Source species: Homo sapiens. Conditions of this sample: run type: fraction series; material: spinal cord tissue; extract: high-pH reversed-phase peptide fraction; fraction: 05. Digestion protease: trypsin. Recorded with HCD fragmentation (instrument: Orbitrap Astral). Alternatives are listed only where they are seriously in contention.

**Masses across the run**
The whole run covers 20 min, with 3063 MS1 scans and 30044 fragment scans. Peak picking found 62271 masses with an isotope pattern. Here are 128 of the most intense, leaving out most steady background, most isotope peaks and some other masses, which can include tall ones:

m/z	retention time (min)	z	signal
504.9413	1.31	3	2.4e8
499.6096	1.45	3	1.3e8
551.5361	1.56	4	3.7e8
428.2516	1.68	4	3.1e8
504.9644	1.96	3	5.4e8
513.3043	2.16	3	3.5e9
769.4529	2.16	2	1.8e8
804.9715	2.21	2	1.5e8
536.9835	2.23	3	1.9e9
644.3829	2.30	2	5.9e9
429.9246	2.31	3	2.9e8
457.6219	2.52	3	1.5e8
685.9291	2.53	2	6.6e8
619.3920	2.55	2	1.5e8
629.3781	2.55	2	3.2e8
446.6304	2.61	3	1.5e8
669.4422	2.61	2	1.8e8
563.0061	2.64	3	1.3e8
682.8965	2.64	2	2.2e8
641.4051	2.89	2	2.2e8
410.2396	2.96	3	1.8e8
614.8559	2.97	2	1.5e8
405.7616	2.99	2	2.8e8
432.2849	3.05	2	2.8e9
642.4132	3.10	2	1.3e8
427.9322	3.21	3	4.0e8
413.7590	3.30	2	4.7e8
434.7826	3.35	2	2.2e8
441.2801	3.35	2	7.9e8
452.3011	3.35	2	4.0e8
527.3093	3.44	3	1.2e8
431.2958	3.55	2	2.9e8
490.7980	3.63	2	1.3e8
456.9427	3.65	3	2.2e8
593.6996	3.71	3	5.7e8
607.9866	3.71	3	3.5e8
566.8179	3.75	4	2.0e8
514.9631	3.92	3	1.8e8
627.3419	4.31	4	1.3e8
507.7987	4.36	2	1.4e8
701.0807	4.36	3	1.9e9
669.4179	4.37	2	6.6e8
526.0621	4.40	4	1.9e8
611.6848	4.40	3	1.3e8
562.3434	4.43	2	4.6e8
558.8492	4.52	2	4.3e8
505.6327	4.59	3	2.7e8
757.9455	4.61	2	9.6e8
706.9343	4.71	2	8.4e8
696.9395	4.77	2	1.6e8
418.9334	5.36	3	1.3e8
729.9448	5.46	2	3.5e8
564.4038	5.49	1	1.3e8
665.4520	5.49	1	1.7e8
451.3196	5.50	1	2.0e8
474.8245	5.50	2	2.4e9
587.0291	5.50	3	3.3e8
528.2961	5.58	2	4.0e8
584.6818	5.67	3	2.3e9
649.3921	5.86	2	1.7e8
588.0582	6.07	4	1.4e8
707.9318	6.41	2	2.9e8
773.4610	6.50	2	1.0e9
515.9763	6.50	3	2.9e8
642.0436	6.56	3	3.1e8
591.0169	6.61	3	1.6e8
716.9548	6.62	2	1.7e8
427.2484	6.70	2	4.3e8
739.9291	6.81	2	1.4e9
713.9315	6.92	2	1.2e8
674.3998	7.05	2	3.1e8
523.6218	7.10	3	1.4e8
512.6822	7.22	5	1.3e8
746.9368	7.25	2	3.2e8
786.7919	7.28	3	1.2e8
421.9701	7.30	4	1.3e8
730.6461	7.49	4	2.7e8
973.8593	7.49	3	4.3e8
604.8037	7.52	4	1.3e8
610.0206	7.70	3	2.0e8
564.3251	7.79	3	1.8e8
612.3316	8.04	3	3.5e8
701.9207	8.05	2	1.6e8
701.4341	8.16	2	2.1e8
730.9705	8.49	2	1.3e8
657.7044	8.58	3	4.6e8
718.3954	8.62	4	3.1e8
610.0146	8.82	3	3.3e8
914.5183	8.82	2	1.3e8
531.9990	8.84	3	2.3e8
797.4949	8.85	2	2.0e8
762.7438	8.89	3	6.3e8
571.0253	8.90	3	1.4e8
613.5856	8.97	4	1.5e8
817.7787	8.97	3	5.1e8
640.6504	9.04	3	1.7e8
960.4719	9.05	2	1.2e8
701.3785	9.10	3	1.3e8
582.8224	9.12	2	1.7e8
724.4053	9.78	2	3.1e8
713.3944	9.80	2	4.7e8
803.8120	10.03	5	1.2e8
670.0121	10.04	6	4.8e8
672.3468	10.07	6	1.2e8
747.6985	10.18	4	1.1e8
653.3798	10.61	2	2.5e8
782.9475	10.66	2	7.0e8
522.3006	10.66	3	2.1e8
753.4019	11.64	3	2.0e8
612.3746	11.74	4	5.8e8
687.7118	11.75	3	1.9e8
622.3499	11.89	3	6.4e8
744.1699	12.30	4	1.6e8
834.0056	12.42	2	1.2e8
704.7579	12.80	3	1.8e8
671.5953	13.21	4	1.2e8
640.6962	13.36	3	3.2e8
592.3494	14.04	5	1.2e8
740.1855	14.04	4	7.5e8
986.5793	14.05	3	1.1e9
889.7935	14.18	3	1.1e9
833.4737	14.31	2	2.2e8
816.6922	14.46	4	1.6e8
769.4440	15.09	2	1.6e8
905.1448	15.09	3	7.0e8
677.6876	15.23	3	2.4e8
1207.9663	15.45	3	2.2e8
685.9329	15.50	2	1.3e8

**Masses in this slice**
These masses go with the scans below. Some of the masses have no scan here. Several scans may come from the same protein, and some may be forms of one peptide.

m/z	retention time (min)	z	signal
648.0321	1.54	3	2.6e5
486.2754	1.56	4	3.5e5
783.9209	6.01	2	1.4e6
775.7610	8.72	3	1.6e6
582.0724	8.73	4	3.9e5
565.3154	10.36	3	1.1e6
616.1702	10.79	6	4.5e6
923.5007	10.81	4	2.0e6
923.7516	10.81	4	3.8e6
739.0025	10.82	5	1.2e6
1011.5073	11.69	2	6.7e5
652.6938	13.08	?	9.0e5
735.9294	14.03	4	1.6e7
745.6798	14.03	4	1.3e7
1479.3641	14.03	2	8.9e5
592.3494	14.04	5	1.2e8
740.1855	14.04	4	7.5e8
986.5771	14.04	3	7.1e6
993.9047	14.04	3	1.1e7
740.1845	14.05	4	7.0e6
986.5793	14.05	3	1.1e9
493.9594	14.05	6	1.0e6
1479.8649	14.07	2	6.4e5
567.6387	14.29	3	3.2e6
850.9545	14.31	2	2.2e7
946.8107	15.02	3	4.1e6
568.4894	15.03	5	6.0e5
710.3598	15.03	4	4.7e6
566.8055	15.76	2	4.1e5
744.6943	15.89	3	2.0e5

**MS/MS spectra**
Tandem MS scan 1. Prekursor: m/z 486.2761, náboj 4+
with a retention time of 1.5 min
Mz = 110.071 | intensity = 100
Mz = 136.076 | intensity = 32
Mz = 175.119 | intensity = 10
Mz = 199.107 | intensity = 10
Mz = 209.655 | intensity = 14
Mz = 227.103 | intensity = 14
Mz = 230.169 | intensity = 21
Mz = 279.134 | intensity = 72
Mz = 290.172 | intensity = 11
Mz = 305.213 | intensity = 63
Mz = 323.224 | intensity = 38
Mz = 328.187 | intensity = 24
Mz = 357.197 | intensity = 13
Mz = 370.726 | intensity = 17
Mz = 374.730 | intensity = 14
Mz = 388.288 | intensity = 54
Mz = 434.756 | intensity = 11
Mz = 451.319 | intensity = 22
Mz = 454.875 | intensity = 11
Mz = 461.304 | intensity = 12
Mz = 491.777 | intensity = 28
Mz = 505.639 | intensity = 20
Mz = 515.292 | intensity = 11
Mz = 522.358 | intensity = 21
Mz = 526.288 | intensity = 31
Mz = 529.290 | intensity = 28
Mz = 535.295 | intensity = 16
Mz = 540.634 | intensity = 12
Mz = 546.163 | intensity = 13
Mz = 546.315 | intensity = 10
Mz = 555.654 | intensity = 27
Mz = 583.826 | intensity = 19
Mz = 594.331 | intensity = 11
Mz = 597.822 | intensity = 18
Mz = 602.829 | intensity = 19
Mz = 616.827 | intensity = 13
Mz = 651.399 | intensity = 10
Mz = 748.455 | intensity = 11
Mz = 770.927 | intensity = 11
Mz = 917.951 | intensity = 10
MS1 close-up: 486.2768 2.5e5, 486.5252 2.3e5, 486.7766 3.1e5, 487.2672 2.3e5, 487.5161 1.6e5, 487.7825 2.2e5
Ions assigned: y1 +K(+304.21) (451.319); y2 +A (522.358); y3 +E (651.399); y4 +P (748.455); y4²⁺ (374.730); b3²⁺ +(+304.21)-C(+57.02)C(+57.02)K(+304.21) (529.290); b4²⁺ +H (597.822); Imm-H (110.071); cleaved tag (305.213)
Shortlist:
1) (+304.21)-C(+57.02)C(+57.02)K(+304.21)HPEAK(+304.21) 0.99
Source protein: Albumin (ALB, P02768)

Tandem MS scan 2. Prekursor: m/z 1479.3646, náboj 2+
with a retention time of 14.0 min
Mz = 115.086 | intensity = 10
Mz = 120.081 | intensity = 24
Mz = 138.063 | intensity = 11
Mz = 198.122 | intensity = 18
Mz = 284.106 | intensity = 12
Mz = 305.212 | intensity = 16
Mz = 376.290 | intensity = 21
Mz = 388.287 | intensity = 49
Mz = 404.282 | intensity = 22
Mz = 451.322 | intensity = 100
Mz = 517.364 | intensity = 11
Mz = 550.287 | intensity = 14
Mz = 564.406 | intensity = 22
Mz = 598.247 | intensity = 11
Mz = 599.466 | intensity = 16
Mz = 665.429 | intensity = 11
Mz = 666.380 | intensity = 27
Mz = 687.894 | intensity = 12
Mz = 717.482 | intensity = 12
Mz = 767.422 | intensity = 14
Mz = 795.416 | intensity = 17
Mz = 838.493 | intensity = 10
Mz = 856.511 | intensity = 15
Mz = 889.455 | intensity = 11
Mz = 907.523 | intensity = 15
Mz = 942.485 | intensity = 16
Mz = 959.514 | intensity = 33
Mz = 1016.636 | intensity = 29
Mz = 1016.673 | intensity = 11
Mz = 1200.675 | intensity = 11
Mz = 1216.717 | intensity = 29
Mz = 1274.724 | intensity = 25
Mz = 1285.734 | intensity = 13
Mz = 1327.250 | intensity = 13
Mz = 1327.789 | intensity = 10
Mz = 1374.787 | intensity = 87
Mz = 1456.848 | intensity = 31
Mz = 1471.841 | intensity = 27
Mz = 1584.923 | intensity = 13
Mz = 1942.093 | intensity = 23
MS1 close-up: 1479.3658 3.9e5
Ions assigned: y1 +K(+304.21) (451.322); y2 +I (564.406); y6 (1016.636); y8 +EE (1274.724); b1 +(+304.21)-V (404.282); b3 +FD (666.380); b4 +E (795.416); b5 +F (942.485); b6 +K(+304.21) (1374.787); b7 +P (1471.841); b8 +L (1584.923); b11 +VEE (1942.093); a1 (376.290); a4 (767.422); Imm-F (120.081); cleaved tag (305.212)
Shortlist:
1) (+304.21)-VFDEFK(+304.21)PLVEEPQNLIK(+304.21) 0.99
Source protein: Albumin (ALB, P02768)

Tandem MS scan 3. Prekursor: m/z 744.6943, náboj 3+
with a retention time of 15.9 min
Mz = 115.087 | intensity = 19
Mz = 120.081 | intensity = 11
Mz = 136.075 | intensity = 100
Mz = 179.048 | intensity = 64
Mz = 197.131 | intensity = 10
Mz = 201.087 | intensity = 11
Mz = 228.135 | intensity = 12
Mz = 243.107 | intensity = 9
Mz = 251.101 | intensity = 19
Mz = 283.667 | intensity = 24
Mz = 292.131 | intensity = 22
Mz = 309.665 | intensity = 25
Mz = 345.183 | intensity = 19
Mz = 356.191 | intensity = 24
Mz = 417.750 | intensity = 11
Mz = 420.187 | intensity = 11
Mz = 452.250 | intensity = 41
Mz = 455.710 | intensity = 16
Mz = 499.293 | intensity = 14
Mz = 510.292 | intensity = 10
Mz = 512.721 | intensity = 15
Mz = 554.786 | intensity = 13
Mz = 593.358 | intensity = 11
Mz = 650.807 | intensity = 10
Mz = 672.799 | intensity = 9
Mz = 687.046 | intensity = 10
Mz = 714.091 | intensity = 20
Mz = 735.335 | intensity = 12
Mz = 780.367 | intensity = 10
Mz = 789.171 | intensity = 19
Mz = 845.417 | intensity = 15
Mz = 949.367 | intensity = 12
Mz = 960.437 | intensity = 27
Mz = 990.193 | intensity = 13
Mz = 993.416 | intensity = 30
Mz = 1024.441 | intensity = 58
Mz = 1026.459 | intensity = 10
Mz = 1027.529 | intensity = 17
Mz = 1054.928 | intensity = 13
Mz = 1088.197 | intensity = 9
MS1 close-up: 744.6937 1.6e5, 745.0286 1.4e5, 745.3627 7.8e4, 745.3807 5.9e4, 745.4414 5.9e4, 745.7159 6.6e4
Ions assigned: y1 +C(+57.02) (179.048); y2 +L (292.131); y3 +Q (420.187); b1 +(+304.21)-M(+15.99) (452.250); b4 +PC(+57.02)A (780.367); b6 +ED (1024.441); b5-CH4SO (845.417); b6-CH4SO (960.437); int(LNQ) (356.191); Imm-Y (136.075)
Shortlist:
1) (+304.21)-M(+15.99)PC(+57.02)AEDYLSVVLNQLC(+57.02) 0.90
Source protein: Albumin (ALB, P02768)

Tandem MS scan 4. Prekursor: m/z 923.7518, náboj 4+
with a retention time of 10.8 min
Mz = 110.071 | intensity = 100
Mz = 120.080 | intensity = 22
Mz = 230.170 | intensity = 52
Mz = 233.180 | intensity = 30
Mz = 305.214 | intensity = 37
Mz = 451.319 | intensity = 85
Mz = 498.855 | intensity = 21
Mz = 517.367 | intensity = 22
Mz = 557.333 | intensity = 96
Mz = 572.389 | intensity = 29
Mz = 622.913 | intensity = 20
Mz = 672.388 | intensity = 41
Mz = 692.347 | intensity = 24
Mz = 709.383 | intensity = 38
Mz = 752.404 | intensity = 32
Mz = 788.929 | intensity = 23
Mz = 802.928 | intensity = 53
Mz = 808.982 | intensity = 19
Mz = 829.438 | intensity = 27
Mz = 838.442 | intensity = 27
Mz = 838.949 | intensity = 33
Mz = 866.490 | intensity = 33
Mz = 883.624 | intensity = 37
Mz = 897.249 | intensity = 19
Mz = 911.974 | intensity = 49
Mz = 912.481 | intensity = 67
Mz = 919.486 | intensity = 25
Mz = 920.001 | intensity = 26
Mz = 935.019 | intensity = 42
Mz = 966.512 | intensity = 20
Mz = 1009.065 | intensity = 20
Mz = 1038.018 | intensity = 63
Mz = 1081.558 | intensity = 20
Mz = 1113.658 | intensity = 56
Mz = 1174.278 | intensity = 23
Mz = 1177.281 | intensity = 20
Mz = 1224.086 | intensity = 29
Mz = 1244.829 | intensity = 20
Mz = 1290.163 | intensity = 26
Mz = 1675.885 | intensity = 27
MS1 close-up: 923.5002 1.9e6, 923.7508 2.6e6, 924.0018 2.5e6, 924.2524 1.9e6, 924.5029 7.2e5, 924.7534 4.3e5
Ions assigned: y1 +K(+304.21) (451.319); y2 +K(+304.21) (883.624); y3²⁺ +L (498.855); y4²⁺ +F (572.389); y5 +T (1244.829); y5²⁺ (622.913); y8²⁺ +NEE (808.982); y9²⁺ +D (866.490); y10²⁺ +H (935.019); b2 +(+304.21)-LV (517.367); b7 (1113.658); b7²⁺ (557.333); b9²⁺ +VM (672.388); b10²⁺ +C(+57.02) (752.404); b11²⁺ +T (802.928); b12 +A (1675.885); b12²⁺ (838.442); b13²⁺ +F (911.974); b15²⁺ +HD (1038.018); b15³⁺ (692.347); b18²⁺ +NEE (1224.086); b12-H2O²⁺ (829.438); Imm-H (110.071); Imm-F (120.080); cleaved tag (305.214); b12²⁺+i (838.949); b13²⁺+i (912.481)
Shortlist:
1) (+304.21)-LVRPEVDVMC(+57.02)TAFHDNEETFLK(+304.21)K(+304.21) as its M+1 isotope 0.99
Source protein: Albumin (ALB, P02768)

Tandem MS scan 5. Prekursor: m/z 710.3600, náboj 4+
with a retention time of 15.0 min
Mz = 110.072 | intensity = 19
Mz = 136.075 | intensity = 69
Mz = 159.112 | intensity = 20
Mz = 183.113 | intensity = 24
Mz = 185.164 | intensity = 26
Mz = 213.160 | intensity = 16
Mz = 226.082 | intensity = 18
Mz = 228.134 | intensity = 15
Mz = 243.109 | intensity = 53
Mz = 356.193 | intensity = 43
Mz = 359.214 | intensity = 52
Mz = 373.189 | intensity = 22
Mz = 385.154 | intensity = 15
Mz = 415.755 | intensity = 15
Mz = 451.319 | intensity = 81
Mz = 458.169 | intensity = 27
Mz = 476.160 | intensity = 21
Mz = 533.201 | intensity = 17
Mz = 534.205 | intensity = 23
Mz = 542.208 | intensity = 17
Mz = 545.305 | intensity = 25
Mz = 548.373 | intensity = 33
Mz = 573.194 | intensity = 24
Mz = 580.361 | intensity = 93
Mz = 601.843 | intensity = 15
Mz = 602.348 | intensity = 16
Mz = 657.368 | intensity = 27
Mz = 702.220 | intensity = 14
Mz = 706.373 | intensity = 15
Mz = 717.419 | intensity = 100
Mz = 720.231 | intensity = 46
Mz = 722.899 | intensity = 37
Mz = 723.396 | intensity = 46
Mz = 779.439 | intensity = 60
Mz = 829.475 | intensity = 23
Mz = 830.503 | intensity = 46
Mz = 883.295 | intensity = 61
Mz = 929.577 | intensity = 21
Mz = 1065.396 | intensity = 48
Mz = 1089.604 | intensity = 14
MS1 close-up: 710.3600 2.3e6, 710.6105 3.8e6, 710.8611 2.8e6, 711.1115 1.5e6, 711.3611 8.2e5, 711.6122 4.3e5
Ions assigned: y1 +K(+304.21) (451.319); y2 +E (580.361); y3 +H (717.419); y3²⁺ (359.214); y4 +L (830.503); y4²⁺ (415.755); y5 +V (929.577); y6 +C(+57.02) (1089.604); y6²⁺ (545.305); y7²⁺ +L (601.843); y9²⁺ +NQ (722.899); y10²⁺ +L (779.439); b4 (476.160); b6 +ED (720.231); b7 +Y (883.295); y8-NH3²⁺ (657.368); b6-H2O (702.220); b9-H2O (1065.396); int(VL-CO) (185.164); int(VL) (213.160); int(LN) (228.134); int(NQ) (243.109); int(LNQ) (356.193); int(LC(+57.02)V) (373.189); int(PC(+57.02)AE) (458.169); int(PC(+57.02)AED) (573.194); Imm-H (110.072); Imm-Y (136.075); y7²⁺+i (602.348); y9²⁺+i (723.396)
Shortlist:
1) M(+15.99)PC(+57.02)AEDYLSVVLNQLC(+57.02)VLHEK(+304.21) 0.95
Source protein: Albumin (ALB, P02768)

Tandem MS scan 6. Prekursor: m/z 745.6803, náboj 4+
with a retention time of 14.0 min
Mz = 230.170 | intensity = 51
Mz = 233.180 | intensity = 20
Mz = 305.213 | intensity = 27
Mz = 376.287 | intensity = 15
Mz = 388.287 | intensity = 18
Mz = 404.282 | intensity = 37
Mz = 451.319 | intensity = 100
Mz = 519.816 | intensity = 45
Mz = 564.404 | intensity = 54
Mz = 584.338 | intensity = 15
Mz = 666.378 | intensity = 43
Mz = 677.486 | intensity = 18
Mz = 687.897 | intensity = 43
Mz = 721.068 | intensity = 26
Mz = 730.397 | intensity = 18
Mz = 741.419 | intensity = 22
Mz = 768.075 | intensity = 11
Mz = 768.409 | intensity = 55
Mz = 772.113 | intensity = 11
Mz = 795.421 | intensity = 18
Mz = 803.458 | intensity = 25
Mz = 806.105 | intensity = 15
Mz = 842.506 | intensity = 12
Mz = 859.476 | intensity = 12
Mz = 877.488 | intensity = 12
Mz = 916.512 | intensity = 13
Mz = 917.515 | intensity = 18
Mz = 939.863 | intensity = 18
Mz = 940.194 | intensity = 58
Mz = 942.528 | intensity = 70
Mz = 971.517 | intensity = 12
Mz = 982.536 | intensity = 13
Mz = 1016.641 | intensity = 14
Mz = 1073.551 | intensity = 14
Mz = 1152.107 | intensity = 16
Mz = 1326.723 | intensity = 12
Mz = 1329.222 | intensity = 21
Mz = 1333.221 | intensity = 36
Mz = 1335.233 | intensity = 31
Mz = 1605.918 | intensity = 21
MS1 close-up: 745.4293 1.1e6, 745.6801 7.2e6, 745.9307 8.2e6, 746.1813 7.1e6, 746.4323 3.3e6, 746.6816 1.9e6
Against scan 2, the neutral mass is about 21.98 Da heavier. Shared peaks include that scan's b1, b3, b4, y1, y2 and y6.
Ions assigned: y1 +K(+304.21) (451.319); y2 +I (564.404); y3 +L (677.486); y6 +PQN (1016.641); y7²⁺ +E(+21.98) (584.338); y11 (1605.918); y11²⁺ (803.458); y14³⁺ +EFK(+304.21) (772.113); y16³⁺ +FD (859.476); b1 +(+304.21)-V (404.282); b3 +FD (666.378); b4 +E (795.421); b6²⁺ +FK(+304.21) (687.897); b9²⁺ +PLV (842.506); b11²⁺ +EE(+21.98) (982.536); b14²⁺ +PQN (1152.107); a1 (376.287); p-NH3⁴⁺ (741.419); cleaved tag (305.213)
Shortlist:
1) (+304.21)-VFDEFK(+304.21)PLVEEPQNLIK(+304.21) plus a sodium ion in place of a proton (+21.982 Da), site not determined 0.90
Source protein: Albumin (ALB, P02768)

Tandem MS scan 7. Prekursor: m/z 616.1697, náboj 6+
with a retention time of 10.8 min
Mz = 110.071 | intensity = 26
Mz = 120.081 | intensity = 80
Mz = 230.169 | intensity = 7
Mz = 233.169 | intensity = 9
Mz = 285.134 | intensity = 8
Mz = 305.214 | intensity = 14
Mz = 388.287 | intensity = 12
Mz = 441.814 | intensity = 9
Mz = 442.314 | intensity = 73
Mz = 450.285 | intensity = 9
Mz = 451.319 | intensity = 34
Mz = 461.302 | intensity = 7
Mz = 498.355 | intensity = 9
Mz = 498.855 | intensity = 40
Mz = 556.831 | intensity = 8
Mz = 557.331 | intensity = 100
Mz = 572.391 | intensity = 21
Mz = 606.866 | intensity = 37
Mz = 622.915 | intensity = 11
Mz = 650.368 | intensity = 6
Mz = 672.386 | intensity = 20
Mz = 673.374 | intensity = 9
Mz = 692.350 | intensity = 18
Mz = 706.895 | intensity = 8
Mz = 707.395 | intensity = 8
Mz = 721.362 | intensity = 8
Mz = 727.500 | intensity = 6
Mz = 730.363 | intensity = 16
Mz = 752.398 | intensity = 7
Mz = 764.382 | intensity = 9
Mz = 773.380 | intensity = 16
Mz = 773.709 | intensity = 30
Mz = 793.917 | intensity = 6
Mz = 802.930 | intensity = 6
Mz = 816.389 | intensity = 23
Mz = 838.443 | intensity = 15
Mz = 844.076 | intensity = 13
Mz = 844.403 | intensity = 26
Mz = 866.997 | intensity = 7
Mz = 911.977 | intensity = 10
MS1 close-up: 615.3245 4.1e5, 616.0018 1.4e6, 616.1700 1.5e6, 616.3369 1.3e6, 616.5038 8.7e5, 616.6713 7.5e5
Ions assigned: y1 +K(+304.21) (451.319); y2²⁺ +K(+304.21) (442.314); y3²⁺ +L (498.855); y4²⁺ +F (572.391); y5²⁺ +T (622.915); b5²⁺ (450.285); b7²⁺ +VD (557.331); b8²⁺ +V (606.866); b9²⁺ +M (672.386); b10²⁺ +C(+57.02) (752.398); b11²⁺ +T (802.930); b12²⁺ +A (838.443); b13²⁺ +F (911.977); b15³⁺ +HD (692.350); b16³⁺ +N (730.363); b17³⁺ +E (773.380); b18³⁺ +E (816.389); b11-H2O²⁺ (793.917); int(FH) (285.134); Imm-H (110.071); Imm-F (120.081); cleaved tag (305.214); b17³⁺+i (773.709)
Shortlist:
1) (+304.21)-LVRPEVDVMC(+57.02)TAFHDNEETFLK(+304.21)K(+304.21) as its M+1 isotope 0.98
Source protein: Albumin (ALB, P02768)

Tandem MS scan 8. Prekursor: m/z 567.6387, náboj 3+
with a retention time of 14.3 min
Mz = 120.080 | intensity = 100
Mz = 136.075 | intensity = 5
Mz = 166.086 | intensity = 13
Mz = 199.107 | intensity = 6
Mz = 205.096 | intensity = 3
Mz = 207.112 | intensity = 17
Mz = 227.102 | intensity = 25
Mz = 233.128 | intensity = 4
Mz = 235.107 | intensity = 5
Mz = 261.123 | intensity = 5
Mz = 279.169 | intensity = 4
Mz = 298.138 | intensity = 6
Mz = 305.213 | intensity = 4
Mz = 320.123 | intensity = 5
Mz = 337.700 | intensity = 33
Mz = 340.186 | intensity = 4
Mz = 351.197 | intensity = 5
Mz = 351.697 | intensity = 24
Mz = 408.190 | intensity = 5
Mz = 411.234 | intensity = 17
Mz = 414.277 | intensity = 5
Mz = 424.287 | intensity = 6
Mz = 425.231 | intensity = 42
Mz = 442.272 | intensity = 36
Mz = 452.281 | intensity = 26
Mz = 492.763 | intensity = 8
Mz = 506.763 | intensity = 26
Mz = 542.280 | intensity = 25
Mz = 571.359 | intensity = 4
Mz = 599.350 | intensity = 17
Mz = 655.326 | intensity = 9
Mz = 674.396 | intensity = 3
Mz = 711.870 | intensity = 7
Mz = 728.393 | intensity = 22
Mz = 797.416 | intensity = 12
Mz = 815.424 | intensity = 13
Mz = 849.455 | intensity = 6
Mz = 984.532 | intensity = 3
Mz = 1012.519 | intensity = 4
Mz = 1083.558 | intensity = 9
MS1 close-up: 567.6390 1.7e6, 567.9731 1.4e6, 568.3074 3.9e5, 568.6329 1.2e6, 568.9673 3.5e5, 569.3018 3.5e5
Ions assigned: y1 +F (166.086); y2 +L (279.169); b1 +(+304.21)-H (442.272); b3²⁺ +PY (351.697); b4 +F (849.455); b4²⁺ (425.231); b5 +Y (1012.519); b5²⁺ (506.763); b6 +A (1083.558); b6²⁺ (542.280); b8²⁺ +PE (655.326); b9²⁺ +L (711.870); a1 (414.277); a3 (674.396); int(PE-CO) (199.107); int(YA-CO) (207.112); int(PE) (227.102); int(PY-CO) (233.128); int(YA) (235.107); int(PY) (261.123); int(APE) (298.138); int(PEL) (340.186); int(PYF) (408.190); Imm-F (120.080); Imm-Y (136.075); cleaved tag (305.213)
Shortlist:
1) (+304.21)-HPYFYAPELLF 0.99
Source protein: Albumin (ALB, P02768)

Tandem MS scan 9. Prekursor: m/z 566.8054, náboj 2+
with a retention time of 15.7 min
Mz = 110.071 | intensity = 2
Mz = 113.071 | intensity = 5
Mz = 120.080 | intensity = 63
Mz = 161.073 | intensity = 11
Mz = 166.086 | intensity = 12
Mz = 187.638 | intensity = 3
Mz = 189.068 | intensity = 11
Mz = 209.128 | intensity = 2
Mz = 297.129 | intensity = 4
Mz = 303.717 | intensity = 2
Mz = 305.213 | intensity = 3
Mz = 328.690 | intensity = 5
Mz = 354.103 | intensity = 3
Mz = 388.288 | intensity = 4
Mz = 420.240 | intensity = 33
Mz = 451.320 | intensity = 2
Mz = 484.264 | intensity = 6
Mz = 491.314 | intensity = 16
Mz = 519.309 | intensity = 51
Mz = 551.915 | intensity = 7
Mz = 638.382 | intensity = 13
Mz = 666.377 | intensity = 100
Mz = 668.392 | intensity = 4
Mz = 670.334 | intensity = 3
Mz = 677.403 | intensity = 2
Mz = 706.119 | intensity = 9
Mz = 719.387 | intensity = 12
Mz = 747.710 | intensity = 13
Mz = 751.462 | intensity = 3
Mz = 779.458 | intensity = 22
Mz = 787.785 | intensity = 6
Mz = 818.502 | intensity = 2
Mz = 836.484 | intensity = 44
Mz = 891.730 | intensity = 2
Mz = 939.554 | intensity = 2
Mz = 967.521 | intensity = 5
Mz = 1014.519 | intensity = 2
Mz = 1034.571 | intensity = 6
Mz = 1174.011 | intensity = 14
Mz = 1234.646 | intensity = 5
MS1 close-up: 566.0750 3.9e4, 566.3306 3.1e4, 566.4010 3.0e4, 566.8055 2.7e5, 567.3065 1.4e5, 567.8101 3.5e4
Ions assigned: y1 +F (166.086); y2 +M (297.129); b1 +(+304.21)-D (420.240); b2 +V (519.309); b3 +F (666.377); b4 +L (779.458); b5 +G (836.484); b6 +M (967.521); a2 (491.314); a3 (638.382); a4 (751.462); int(GM-CO) (161.073); int(GM) (189.068); Imm-F (120.080); cleaved tag (305.213)
Shortlist:
1) (+304.21)-DVFLGMF 0.99
Source protein: Albumin (ALB, P02768)

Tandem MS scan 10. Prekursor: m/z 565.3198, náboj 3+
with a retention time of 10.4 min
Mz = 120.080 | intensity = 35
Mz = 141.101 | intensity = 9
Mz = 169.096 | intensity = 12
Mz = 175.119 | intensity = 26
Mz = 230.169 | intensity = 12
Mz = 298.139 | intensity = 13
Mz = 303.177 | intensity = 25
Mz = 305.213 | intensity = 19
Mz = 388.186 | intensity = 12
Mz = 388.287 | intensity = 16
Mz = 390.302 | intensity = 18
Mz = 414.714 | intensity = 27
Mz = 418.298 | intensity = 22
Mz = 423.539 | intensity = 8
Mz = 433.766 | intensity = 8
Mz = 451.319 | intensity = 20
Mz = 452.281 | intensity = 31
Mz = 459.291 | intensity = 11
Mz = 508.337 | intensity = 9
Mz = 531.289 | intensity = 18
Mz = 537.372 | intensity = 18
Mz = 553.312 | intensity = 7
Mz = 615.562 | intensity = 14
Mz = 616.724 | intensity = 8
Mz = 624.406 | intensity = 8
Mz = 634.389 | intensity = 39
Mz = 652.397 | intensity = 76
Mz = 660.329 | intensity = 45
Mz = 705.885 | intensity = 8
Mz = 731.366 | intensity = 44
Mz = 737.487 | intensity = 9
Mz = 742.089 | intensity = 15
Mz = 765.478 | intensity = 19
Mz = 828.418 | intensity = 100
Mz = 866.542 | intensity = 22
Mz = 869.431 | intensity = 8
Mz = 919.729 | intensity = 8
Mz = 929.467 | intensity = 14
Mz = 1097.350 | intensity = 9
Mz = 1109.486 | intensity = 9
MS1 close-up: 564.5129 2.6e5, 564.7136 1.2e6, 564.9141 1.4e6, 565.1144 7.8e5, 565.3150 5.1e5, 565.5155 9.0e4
Ions assigned: y1 +R (175.119); y2 +Q (303.177); y4 +VE (531.289); y5 +E (660.329); y6 +A (731.366); y7 +P (828.418); y7²⁺ (414.714); y8 +T (929.467); b1 +(+304.21)-L (418.298); b3 +FS (652.397); b4 +L (765.478); b3-H2O (634.389); a1 (390.302); a2 (537.372); a3 (624.406); a4 (737.487); int(PA-CO) (141.101); int(PA) (169.096); int(PAE) (298.139); Imm-F (120.080); cleaved tag (305.213)
Shortlist:
1) (+304.21)-LFSLTPAEVEQR 0.99
Source protein: Sorting nexin-17 (SNX17, Q15036)

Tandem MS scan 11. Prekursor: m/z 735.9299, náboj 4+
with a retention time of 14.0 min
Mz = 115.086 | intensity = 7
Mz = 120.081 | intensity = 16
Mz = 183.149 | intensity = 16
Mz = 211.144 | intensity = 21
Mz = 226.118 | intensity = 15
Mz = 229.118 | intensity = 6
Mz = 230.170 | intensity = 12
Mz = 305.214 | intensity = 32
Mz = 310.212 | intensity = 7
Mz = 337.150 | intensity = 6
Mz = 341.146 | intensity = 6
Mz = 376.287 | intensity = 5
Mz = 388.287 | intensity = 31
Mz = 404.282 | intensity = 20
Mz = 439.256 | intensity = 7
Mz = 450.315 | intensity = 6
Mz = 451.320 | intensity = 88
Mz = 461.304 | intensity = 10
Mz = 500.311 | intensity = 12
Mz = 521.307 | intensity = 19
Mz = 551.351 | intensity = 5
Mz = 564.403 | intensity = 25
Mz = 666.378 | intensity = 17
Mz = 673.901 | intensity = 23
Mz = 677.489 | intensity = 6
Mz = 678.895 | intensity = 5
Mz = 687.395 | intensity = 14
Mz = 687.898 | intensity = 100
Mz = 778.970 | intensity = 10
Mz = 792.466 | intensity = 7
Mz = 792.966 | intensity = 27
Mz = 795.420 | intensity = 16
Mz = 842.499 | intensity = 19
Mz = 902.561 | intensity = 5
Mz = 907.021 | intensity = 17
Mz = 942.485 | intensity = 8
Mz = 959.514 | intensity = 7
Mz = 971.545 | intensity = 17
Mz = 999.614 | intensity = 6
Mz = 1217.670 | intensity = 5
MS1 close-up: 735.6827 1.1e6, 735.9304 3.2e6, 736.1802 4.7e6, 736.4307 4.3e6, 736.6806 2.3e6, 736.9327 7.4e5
Ions assigned: y1 +K(+304.21) (451.320); y2 +I (564.403); y3 +L (677.489); y5 +QN(-17.03) (902.561); y6 +P (999.614); y6²⁺ (500.311); b1 +(+304.21)-V (404.282); b2 +F (551.351); b3 +D (666.378); b4 +E (795.420); b5 +F (942.485); b6²⁺ +K(+304.21) (687.898); b8²⁺ +PL (792.966); b9²⁺ +V (842.499); b10²⁺ +E (907.021); b11²⁺ +E (971.545); a1 (376.287); int(PL-CO) (183.149); int(PL) (211.144); int(PQ) (226.118); int(VE) (229.118); int(PLV) (310.212); int(PLVE) (439.256); Imm-F (120.081); cleaved tag (305.214)
Shortlist:
1) (+304.21)-VFDEFK(+304.21)PLVEEPQN(-17.03)LIK(+304.21) 0.50
2) (+304.21)-VFDEFK(+304.21)PLVEEPQ(-17.03)NLIK(+304.21) 0.25
The peaks do not settle the modification site.
Source protein: Albumin (ALB, P02768), if the peptide is right

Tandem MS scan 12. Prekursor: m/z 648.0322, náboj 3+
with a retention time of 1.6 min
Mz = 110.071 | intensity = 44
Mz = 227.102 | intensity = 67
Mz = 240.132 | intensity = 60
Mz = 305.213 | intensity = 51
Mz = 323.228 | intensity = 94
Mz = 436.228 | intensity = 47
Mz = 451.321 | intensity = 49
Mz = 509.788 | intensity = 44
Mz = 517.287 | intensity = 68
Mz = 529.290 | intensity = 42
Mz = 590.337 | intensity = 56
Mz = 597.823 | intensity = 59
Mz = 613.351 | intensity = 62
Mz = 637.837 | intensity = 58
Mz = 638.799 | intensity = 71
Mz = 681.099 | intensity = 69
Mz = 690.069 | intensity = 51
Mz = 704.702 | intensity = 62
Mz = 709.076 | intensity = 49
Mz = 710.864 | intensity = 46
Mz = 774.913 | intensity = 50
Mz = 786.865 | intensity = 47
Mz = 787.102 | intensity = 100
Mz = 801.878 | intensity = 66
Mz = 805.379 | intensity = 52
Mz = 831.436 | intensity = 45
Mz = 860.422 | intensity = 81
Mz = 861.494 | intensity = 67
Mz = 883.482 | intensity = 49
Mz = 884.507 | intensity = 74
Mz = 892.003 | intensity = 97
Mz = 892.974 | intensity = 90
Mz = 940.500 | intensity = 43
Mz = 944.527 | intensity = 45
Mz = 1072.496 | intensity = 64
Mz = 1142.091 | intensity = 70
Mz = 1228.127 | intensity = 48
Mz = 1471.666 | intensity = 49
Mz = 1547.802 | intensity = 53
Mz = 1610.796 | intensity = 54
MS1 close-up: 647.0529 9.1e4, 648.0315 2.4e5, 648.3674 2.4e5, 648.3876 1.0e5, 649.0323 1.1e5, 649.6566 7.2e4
Same neutral mass as scan 1, at another charge and at about the same time. The peaks in common include scan 1's b3²⁺, b4²⁺ and y1.
Ions assigned: y1 +K(+304.21) (451.321); b3²⁺ +(+304.21)-C(+57.02)C(+57.02)K(+304.21) (529.290); b4²⁺ +H (597.823); b6²⁺ +PE (710.864); b5-NH3²⁺ (637.837); Imm-H (110.071); cleaved tag (305.213)
Shortlist:
1) (+304.21)-C(+57.02)C(+57.02)K(+304.21)HPEAK(+304.21) 0.90
Source protein: Albumin (ALB, P02768)

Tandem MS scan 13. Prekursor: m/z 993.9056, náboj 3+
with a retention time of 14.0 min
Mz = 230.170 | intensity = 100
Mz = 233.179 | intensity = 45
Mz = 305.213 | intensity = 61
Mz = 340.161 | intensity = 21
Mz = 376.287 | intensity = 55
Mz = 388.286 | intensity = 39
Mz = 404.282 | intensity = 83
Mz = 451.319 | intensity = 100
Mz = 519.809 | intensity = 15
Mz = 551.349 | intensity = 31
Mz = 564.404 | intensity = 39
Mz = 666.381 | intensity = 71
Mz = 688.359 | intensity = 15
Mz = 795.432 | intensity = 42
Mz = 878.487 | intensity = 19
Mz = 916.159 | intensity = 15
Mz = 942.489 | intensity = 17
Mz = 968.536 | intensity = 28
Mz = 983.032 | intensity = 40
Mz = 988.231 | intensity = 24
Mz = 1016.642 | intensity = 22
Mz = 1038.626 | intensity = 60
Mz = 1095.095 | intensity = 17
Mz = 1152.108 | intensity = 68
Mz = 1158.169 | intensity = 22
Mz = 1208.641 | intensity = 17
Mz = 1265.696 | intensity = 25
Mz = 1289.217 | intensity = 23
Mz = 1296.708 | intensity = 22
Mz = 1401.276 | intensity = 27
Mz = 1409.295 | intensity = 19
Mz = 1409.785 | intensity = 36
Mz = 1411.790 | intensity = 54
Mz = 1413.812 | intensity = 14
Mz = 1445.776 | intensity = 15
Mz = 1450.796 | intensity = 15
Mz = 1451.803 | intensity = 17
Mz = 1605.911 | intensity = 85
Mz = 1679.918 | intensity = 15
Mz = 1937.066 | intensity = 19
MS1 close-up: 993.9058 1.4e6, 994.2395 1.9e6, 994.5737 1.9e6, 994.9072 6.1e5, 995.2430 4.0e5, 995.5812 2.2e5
The same neutral mass as scan 6, at another charge and at about the same time. A modification may sit on another residue here, which would move the fragments between the two sites. Shared peaks include that scan's b1, b3, b14²⁺, y1, y2, y6 and y11.
Ions assigned: y1 +K(+304.21) (451.319); y2 +I (564.404); y6 (1016.642); y8 +E(+21.98)E (1296.708); y11 +PLV (1605.911); b1 +(+304.21)-V (404.282); b2 +F (551.349); b3 +D (666.381); b5 +EF (942.489); b13²⁺ (1095.095); b14²⁺ +N (1152.108); b15²⁺ +L (1208.641); a1 (376.287); p-NH3³⁺ (988.231); int(PQN) (340.161); cleaved tag (305.213)
Shortlist:
1) (+304.21)-VFDEFK(+304.21)PLVEEPQNLIK(+304.21), carrying a sodium ion in place of a proton (+21.982 Da) at an undetermined site 0.90
Source protein: Albumin (ALB, P02768)

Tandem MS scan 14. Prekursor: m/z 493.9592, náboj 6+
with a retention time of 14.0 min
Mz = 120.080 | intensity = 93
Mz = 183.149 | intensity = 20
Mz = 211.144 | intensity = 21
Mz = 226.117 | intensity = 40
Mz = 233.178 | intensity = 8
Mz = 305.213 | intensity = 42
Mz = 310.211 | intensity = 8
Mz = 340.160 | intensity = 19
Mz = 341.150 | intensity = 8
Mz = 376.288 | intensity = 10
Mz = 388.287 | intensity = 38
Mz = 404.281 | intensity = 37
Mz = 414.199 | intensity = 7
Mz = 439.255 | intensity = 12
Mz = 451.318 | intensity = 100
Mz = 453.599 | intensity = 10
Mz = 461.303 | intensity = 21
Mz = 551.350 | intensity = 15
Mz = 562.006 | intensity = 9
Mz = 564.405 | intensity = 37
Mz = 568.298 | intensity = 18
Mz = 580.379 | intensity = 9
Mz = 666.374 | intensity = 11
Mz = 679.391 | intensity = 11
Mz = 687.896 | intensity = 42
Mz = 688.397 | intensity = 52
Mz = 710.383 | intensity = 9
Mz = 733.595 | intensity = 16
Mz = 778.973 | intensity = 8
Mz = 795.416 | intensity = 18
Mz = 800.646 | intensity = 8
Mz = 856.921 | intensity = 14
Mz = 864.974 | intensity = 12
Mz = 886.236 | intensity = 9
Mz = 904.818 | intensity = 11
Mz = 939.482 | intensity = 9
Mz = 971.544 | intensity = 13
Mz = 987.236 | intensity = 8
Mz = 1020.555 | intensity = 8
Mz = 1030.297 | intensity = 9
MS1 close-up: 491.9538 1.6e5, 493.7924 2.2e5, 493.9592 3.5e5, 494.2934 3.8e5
Ions assigned: y1 +K(+304.21) (451.318); y2 +I (564.405); b1 +(+304.21)-V (404.281); b2 +F (551.350); b3 +D (666.374); b4 +E (795.416); b6²⁺ +FK(+304.21) (687.896); b11²⁺ (971.544); b6-NH3²⁺ (679.391); a1 (376.288); int(PL-CO) (183.149); int(PL) (211.144); int(PQ) (226.117); int(PLV) (310.211); int(PQN) (340.160); int(PLVE) (439.255); int(PLVEE) (568.298); int(FK(+304.21)) (580.379); Imm-F (120.080); cleaved tag (305.213); b6²⁺+i (688.397)
Shortlist:
1) (+304.21)-VFDEFK(+304.21)PLVEEPQNLIK(+304.21) as its M+1 isotope 0.99
Source protein: Albumin (ALB, P02768)

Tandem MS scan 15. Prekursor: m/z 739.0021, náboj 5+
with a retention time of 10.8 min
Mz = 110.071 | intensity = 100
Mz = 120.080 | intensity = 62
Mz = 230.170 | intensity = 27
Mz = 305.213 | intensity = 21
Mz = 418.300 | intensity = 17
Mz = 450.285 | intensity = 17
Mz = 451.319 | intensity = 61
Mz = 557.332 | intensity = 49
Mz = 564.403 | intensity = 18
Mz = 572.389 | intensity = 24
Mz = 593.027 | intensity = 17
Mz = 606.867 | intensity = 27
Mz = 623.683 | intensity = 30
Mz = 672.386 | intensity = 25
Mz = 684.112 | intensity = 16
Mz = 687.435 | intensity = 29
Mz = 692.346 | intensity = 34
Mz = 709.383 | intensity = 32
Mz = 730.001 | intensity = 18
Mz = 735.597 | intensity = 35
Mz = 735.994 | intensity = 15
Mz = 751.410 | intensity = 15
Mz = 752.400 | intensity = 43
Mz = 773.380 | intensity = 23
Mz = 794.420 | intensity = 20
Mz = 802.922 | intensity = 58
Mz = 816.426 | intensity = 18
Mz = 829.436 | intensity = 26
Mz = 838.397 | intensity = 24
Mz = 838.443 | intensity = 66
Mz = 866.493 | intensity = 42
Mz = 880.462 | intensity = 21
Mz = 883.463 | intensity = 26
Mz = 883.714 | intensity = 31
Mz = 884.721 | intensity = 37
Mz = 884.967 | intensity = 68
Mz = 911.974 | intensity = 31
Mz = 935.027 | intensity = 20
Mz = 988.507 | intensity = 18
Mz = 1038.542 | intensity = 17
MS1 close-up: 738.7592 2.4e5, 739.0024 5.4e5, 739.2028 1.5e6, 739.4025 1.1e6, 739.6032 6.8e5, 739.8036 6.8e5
Ions assigned: y1 +K(+304.21) (451.319); y4²⁺ +FLK(+304.21) (572.389); y6²⁺ +ET (687.435); y9²⁺ +DNE (866.493); y10²⁺ +H (935.027); y10³⁺ (623.683); b1 +(+304.21)-L (418.300); b5²⁺ (450.285); b7²⁺ +VD (557.332); b8²⁺ +V (606.867); b9²⁺ +M (672.386); b10²⁺ +C(+57.02) (752.400); b11²⁺ +T (802.922); b12²⁺ +A (838.443); b13²⁺ +F (911.974); b15³⁺ +HD (692.346); b17³⁺ +NE (773.380); b11-NH3²⁺ (794.420); b12-H2O²⁺ (829.436); p-NH3⁵⁺ (735.597); Imm-H (110.071); Imm-F (120.080); cleaved tag (305.213)
Shortlist:
1) (+304.21)-LVRPEVDVMC(+57.02)TAFHDNEETFLK(+304.21)K(+304.21) 0.98
Source protein: Albumin (ALB, P02768)

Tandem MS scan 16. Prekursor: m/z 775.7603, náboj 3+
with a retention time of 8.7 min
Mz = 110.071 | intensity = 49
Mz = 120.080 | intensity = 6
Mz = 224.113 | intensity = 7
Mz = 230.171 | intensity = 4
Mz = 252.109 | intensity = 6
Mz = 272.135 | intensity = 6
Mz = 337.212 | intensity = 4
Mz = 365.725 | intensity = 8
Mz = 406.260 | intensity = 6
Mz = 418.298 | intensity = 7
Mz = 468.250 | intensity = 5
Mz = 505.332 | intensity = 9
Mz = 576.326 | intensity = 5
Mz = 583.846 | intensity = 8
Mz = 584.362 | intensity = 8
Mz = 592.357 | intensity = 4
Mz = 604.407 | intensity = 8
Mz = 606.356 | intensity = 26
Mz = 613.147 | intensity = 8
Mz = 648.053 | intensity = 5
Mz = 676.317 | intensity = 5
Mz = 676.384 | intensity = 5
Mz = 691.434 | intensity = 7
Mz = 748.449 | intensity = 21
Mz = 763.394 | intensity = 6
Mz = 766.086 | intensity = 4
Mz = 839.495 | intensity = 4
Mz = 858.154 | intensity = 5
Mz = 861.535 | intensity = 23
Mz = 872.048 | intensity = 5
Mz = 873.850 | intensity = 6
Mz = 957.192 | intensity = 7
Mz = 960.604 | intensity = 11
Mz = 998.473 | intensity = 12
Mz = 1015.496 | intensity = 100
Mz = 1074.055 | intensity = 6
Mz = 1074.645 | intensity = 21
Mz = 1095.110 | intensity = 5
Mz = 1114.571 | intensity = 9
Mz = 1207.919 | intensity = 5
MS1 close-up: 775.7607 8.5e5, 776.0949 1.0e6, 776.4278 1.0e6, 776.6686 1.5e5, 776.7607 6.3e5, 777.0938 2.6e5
Ions assigned: y5 (676.317); y8 +PLE (1015.496); y9 +V (1114.571); b1 +(+304.21)-T (406.260); b2 +V (505.332); b3 +V (604.407); b4 +S (691.434); b5 +G (748.449); b6 +L (861.535); b7 +V (960.604); b8 +N (1074.645); b9²⁺ +H (606.356); y2-NH3 (272.135); y8-NH3 (998.473); int(NH-CO) (224.113); int(NH) (252.109); Imm-H (110.071)
Shortlist:
1) (+304.21)-TVVSGLVNHVPLEQMQNR 0.99
Source protein: Aminoacyl tRNA synthase complex-interacting multifunctional protein 1 (AIMP1, Q12904)

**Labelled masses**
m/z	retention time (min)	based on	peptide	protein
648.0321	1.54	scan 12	(+304.21)-C(+57.02)C(+57.02)K(+304.21)HPEAK(+304.21)	ALB
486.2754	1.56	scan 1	(+304.21)-C(+57.02)C(+57.02)K(+304.21)HPEAK(+304.21)	ALB
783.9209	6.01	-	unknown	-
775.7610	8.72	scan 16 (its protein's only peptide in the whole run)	(+304.21)-TVVSGLVNHVPLEQMQNR	AIMP1 (rests on one peptide)
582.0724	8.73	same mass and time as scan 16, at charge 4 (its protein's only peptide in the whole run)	(+304.21)-TVVSGLVNHVPLEQMQNR	AIMP1 (rests on one peptide)
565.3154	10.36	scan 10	(+304.21)-LFSLTPAEVEQR	SNX17
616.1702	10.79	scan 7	(+304.21)-LVRPEVDVMC(+57.02)TAFHDNEETFLK(+304.21)K(+304.21) as its M+1 isotope	ALB
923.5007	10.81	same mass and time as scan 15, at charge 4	(+304.21)-LVRPEVDVMC(+57.02)TAFHDNEETFLK(+304.21)K(+304.21)	ALB
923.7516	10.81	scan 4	(+304.21)-LVRPEVDVMC(+57.02)TAFHDNEETFLK(+304.21)K(+304.21) as its M+1 isotope	ALB
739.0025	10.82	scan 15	(+304.21)-LVRPEVDVMC(+57.02)TAFHDNEETFLK(+304.21)K(+304.21)	ALB
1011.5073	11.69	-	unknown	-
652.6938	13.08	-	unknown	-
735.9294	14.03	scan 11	(+304.21)-VFDEFK(+304.21)PLVEEPQN(-17.03)LIK(+304.21) (only a guess)	ALB, if the peptide is right
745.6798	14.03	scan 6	(+304.21)-VFDEFK(+304.21)PLVEEPQNLIK(+304.21) + a sodium ion in place of a proton (+21.982 Da) (site open)	ALB
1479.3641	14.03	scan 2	(+304.21)-VFDEFK(+304.21)PLVEEPQNLIK(+304.21)	ALB
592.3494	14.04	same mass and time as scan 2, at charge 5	(+304.21)-VFDEFK(+304.21)PLVEEPQNLIK(+304.21)	ALB
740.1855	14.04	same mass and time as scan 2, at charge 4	(+304.21)-VFDEFK(+304.21)PLVEEPQNLIK(+304.21)	ALB
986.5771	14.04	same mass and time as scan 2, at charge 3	(+304.21)-VFDEFK(+304.21)PLVEEPQNLIK(+304.21)	ALB
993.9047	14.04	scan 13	(+304.21)-VFDEFK(+304.21)PLVEEPQNLIK(+304.21) and a sodium ion in place of a proton (+21.982 Da), position not fixed by the fragments	ALB
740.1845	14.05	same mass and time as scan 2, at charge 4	(+304.21)-VFDEFK(+304.21)PLVEEPQNLIK(+304.21)	ALB
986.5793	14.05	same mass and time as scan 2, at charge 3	(+304.21)-VFDEFK(+304.21)PLVEEPQNLIK(+304.21)	ALB
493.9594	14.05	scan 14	(+304.21)-VFDEFK(+304.21)PLVEEPQNLIK(+304.21) as its M+1 isotope	ALB
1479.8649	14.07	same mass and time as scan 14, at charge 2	(+304.21)-VFDEFK(+304.21)PLVEEPQNLIK(+304.21) as its M+1 isotope	ALB
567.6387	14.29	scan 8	(+304.21)-HPYFYAPELLF	ALB
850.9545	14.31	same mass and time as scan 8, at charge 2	(+304.21)-HPYFYAPELLF	ALB
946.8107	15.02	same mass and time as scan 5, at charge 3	M(+15.99)PC(+57.02)AEDYLSVVLNQLC(+57.02)VLHEK(+304.21)	ALB
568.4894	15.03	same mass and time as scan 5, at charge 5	M(+15.99)PC(+57.02)AEDYLSVVLNQLC(+57.02)VLHEK(+304.21)	ALB
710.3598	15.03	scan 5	M(+15.99)PC(+57.02)AEDYLSVVLNQLC(+57.02)VLHEK(+304.21)	ALB
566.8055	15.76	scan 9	(+304.21)-DVFLGMF	ALB
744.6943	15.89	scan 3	(+304.21)-M(+15.99)PC(+57.02)AEDYLSVVLNQLC(+57.02)	ALB

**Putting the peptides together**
- Scans 1, 2, 3, 4, 5, 6, 7, 8, 9, 12, 13, 14 and 15: 7 peptides of Albumin (ALB, P02768). These scans cover residues 139-161, 170-180, 348-354, 397-413, 461-468 and 470-490 of its 609 residues. Scan 11 may belong here too.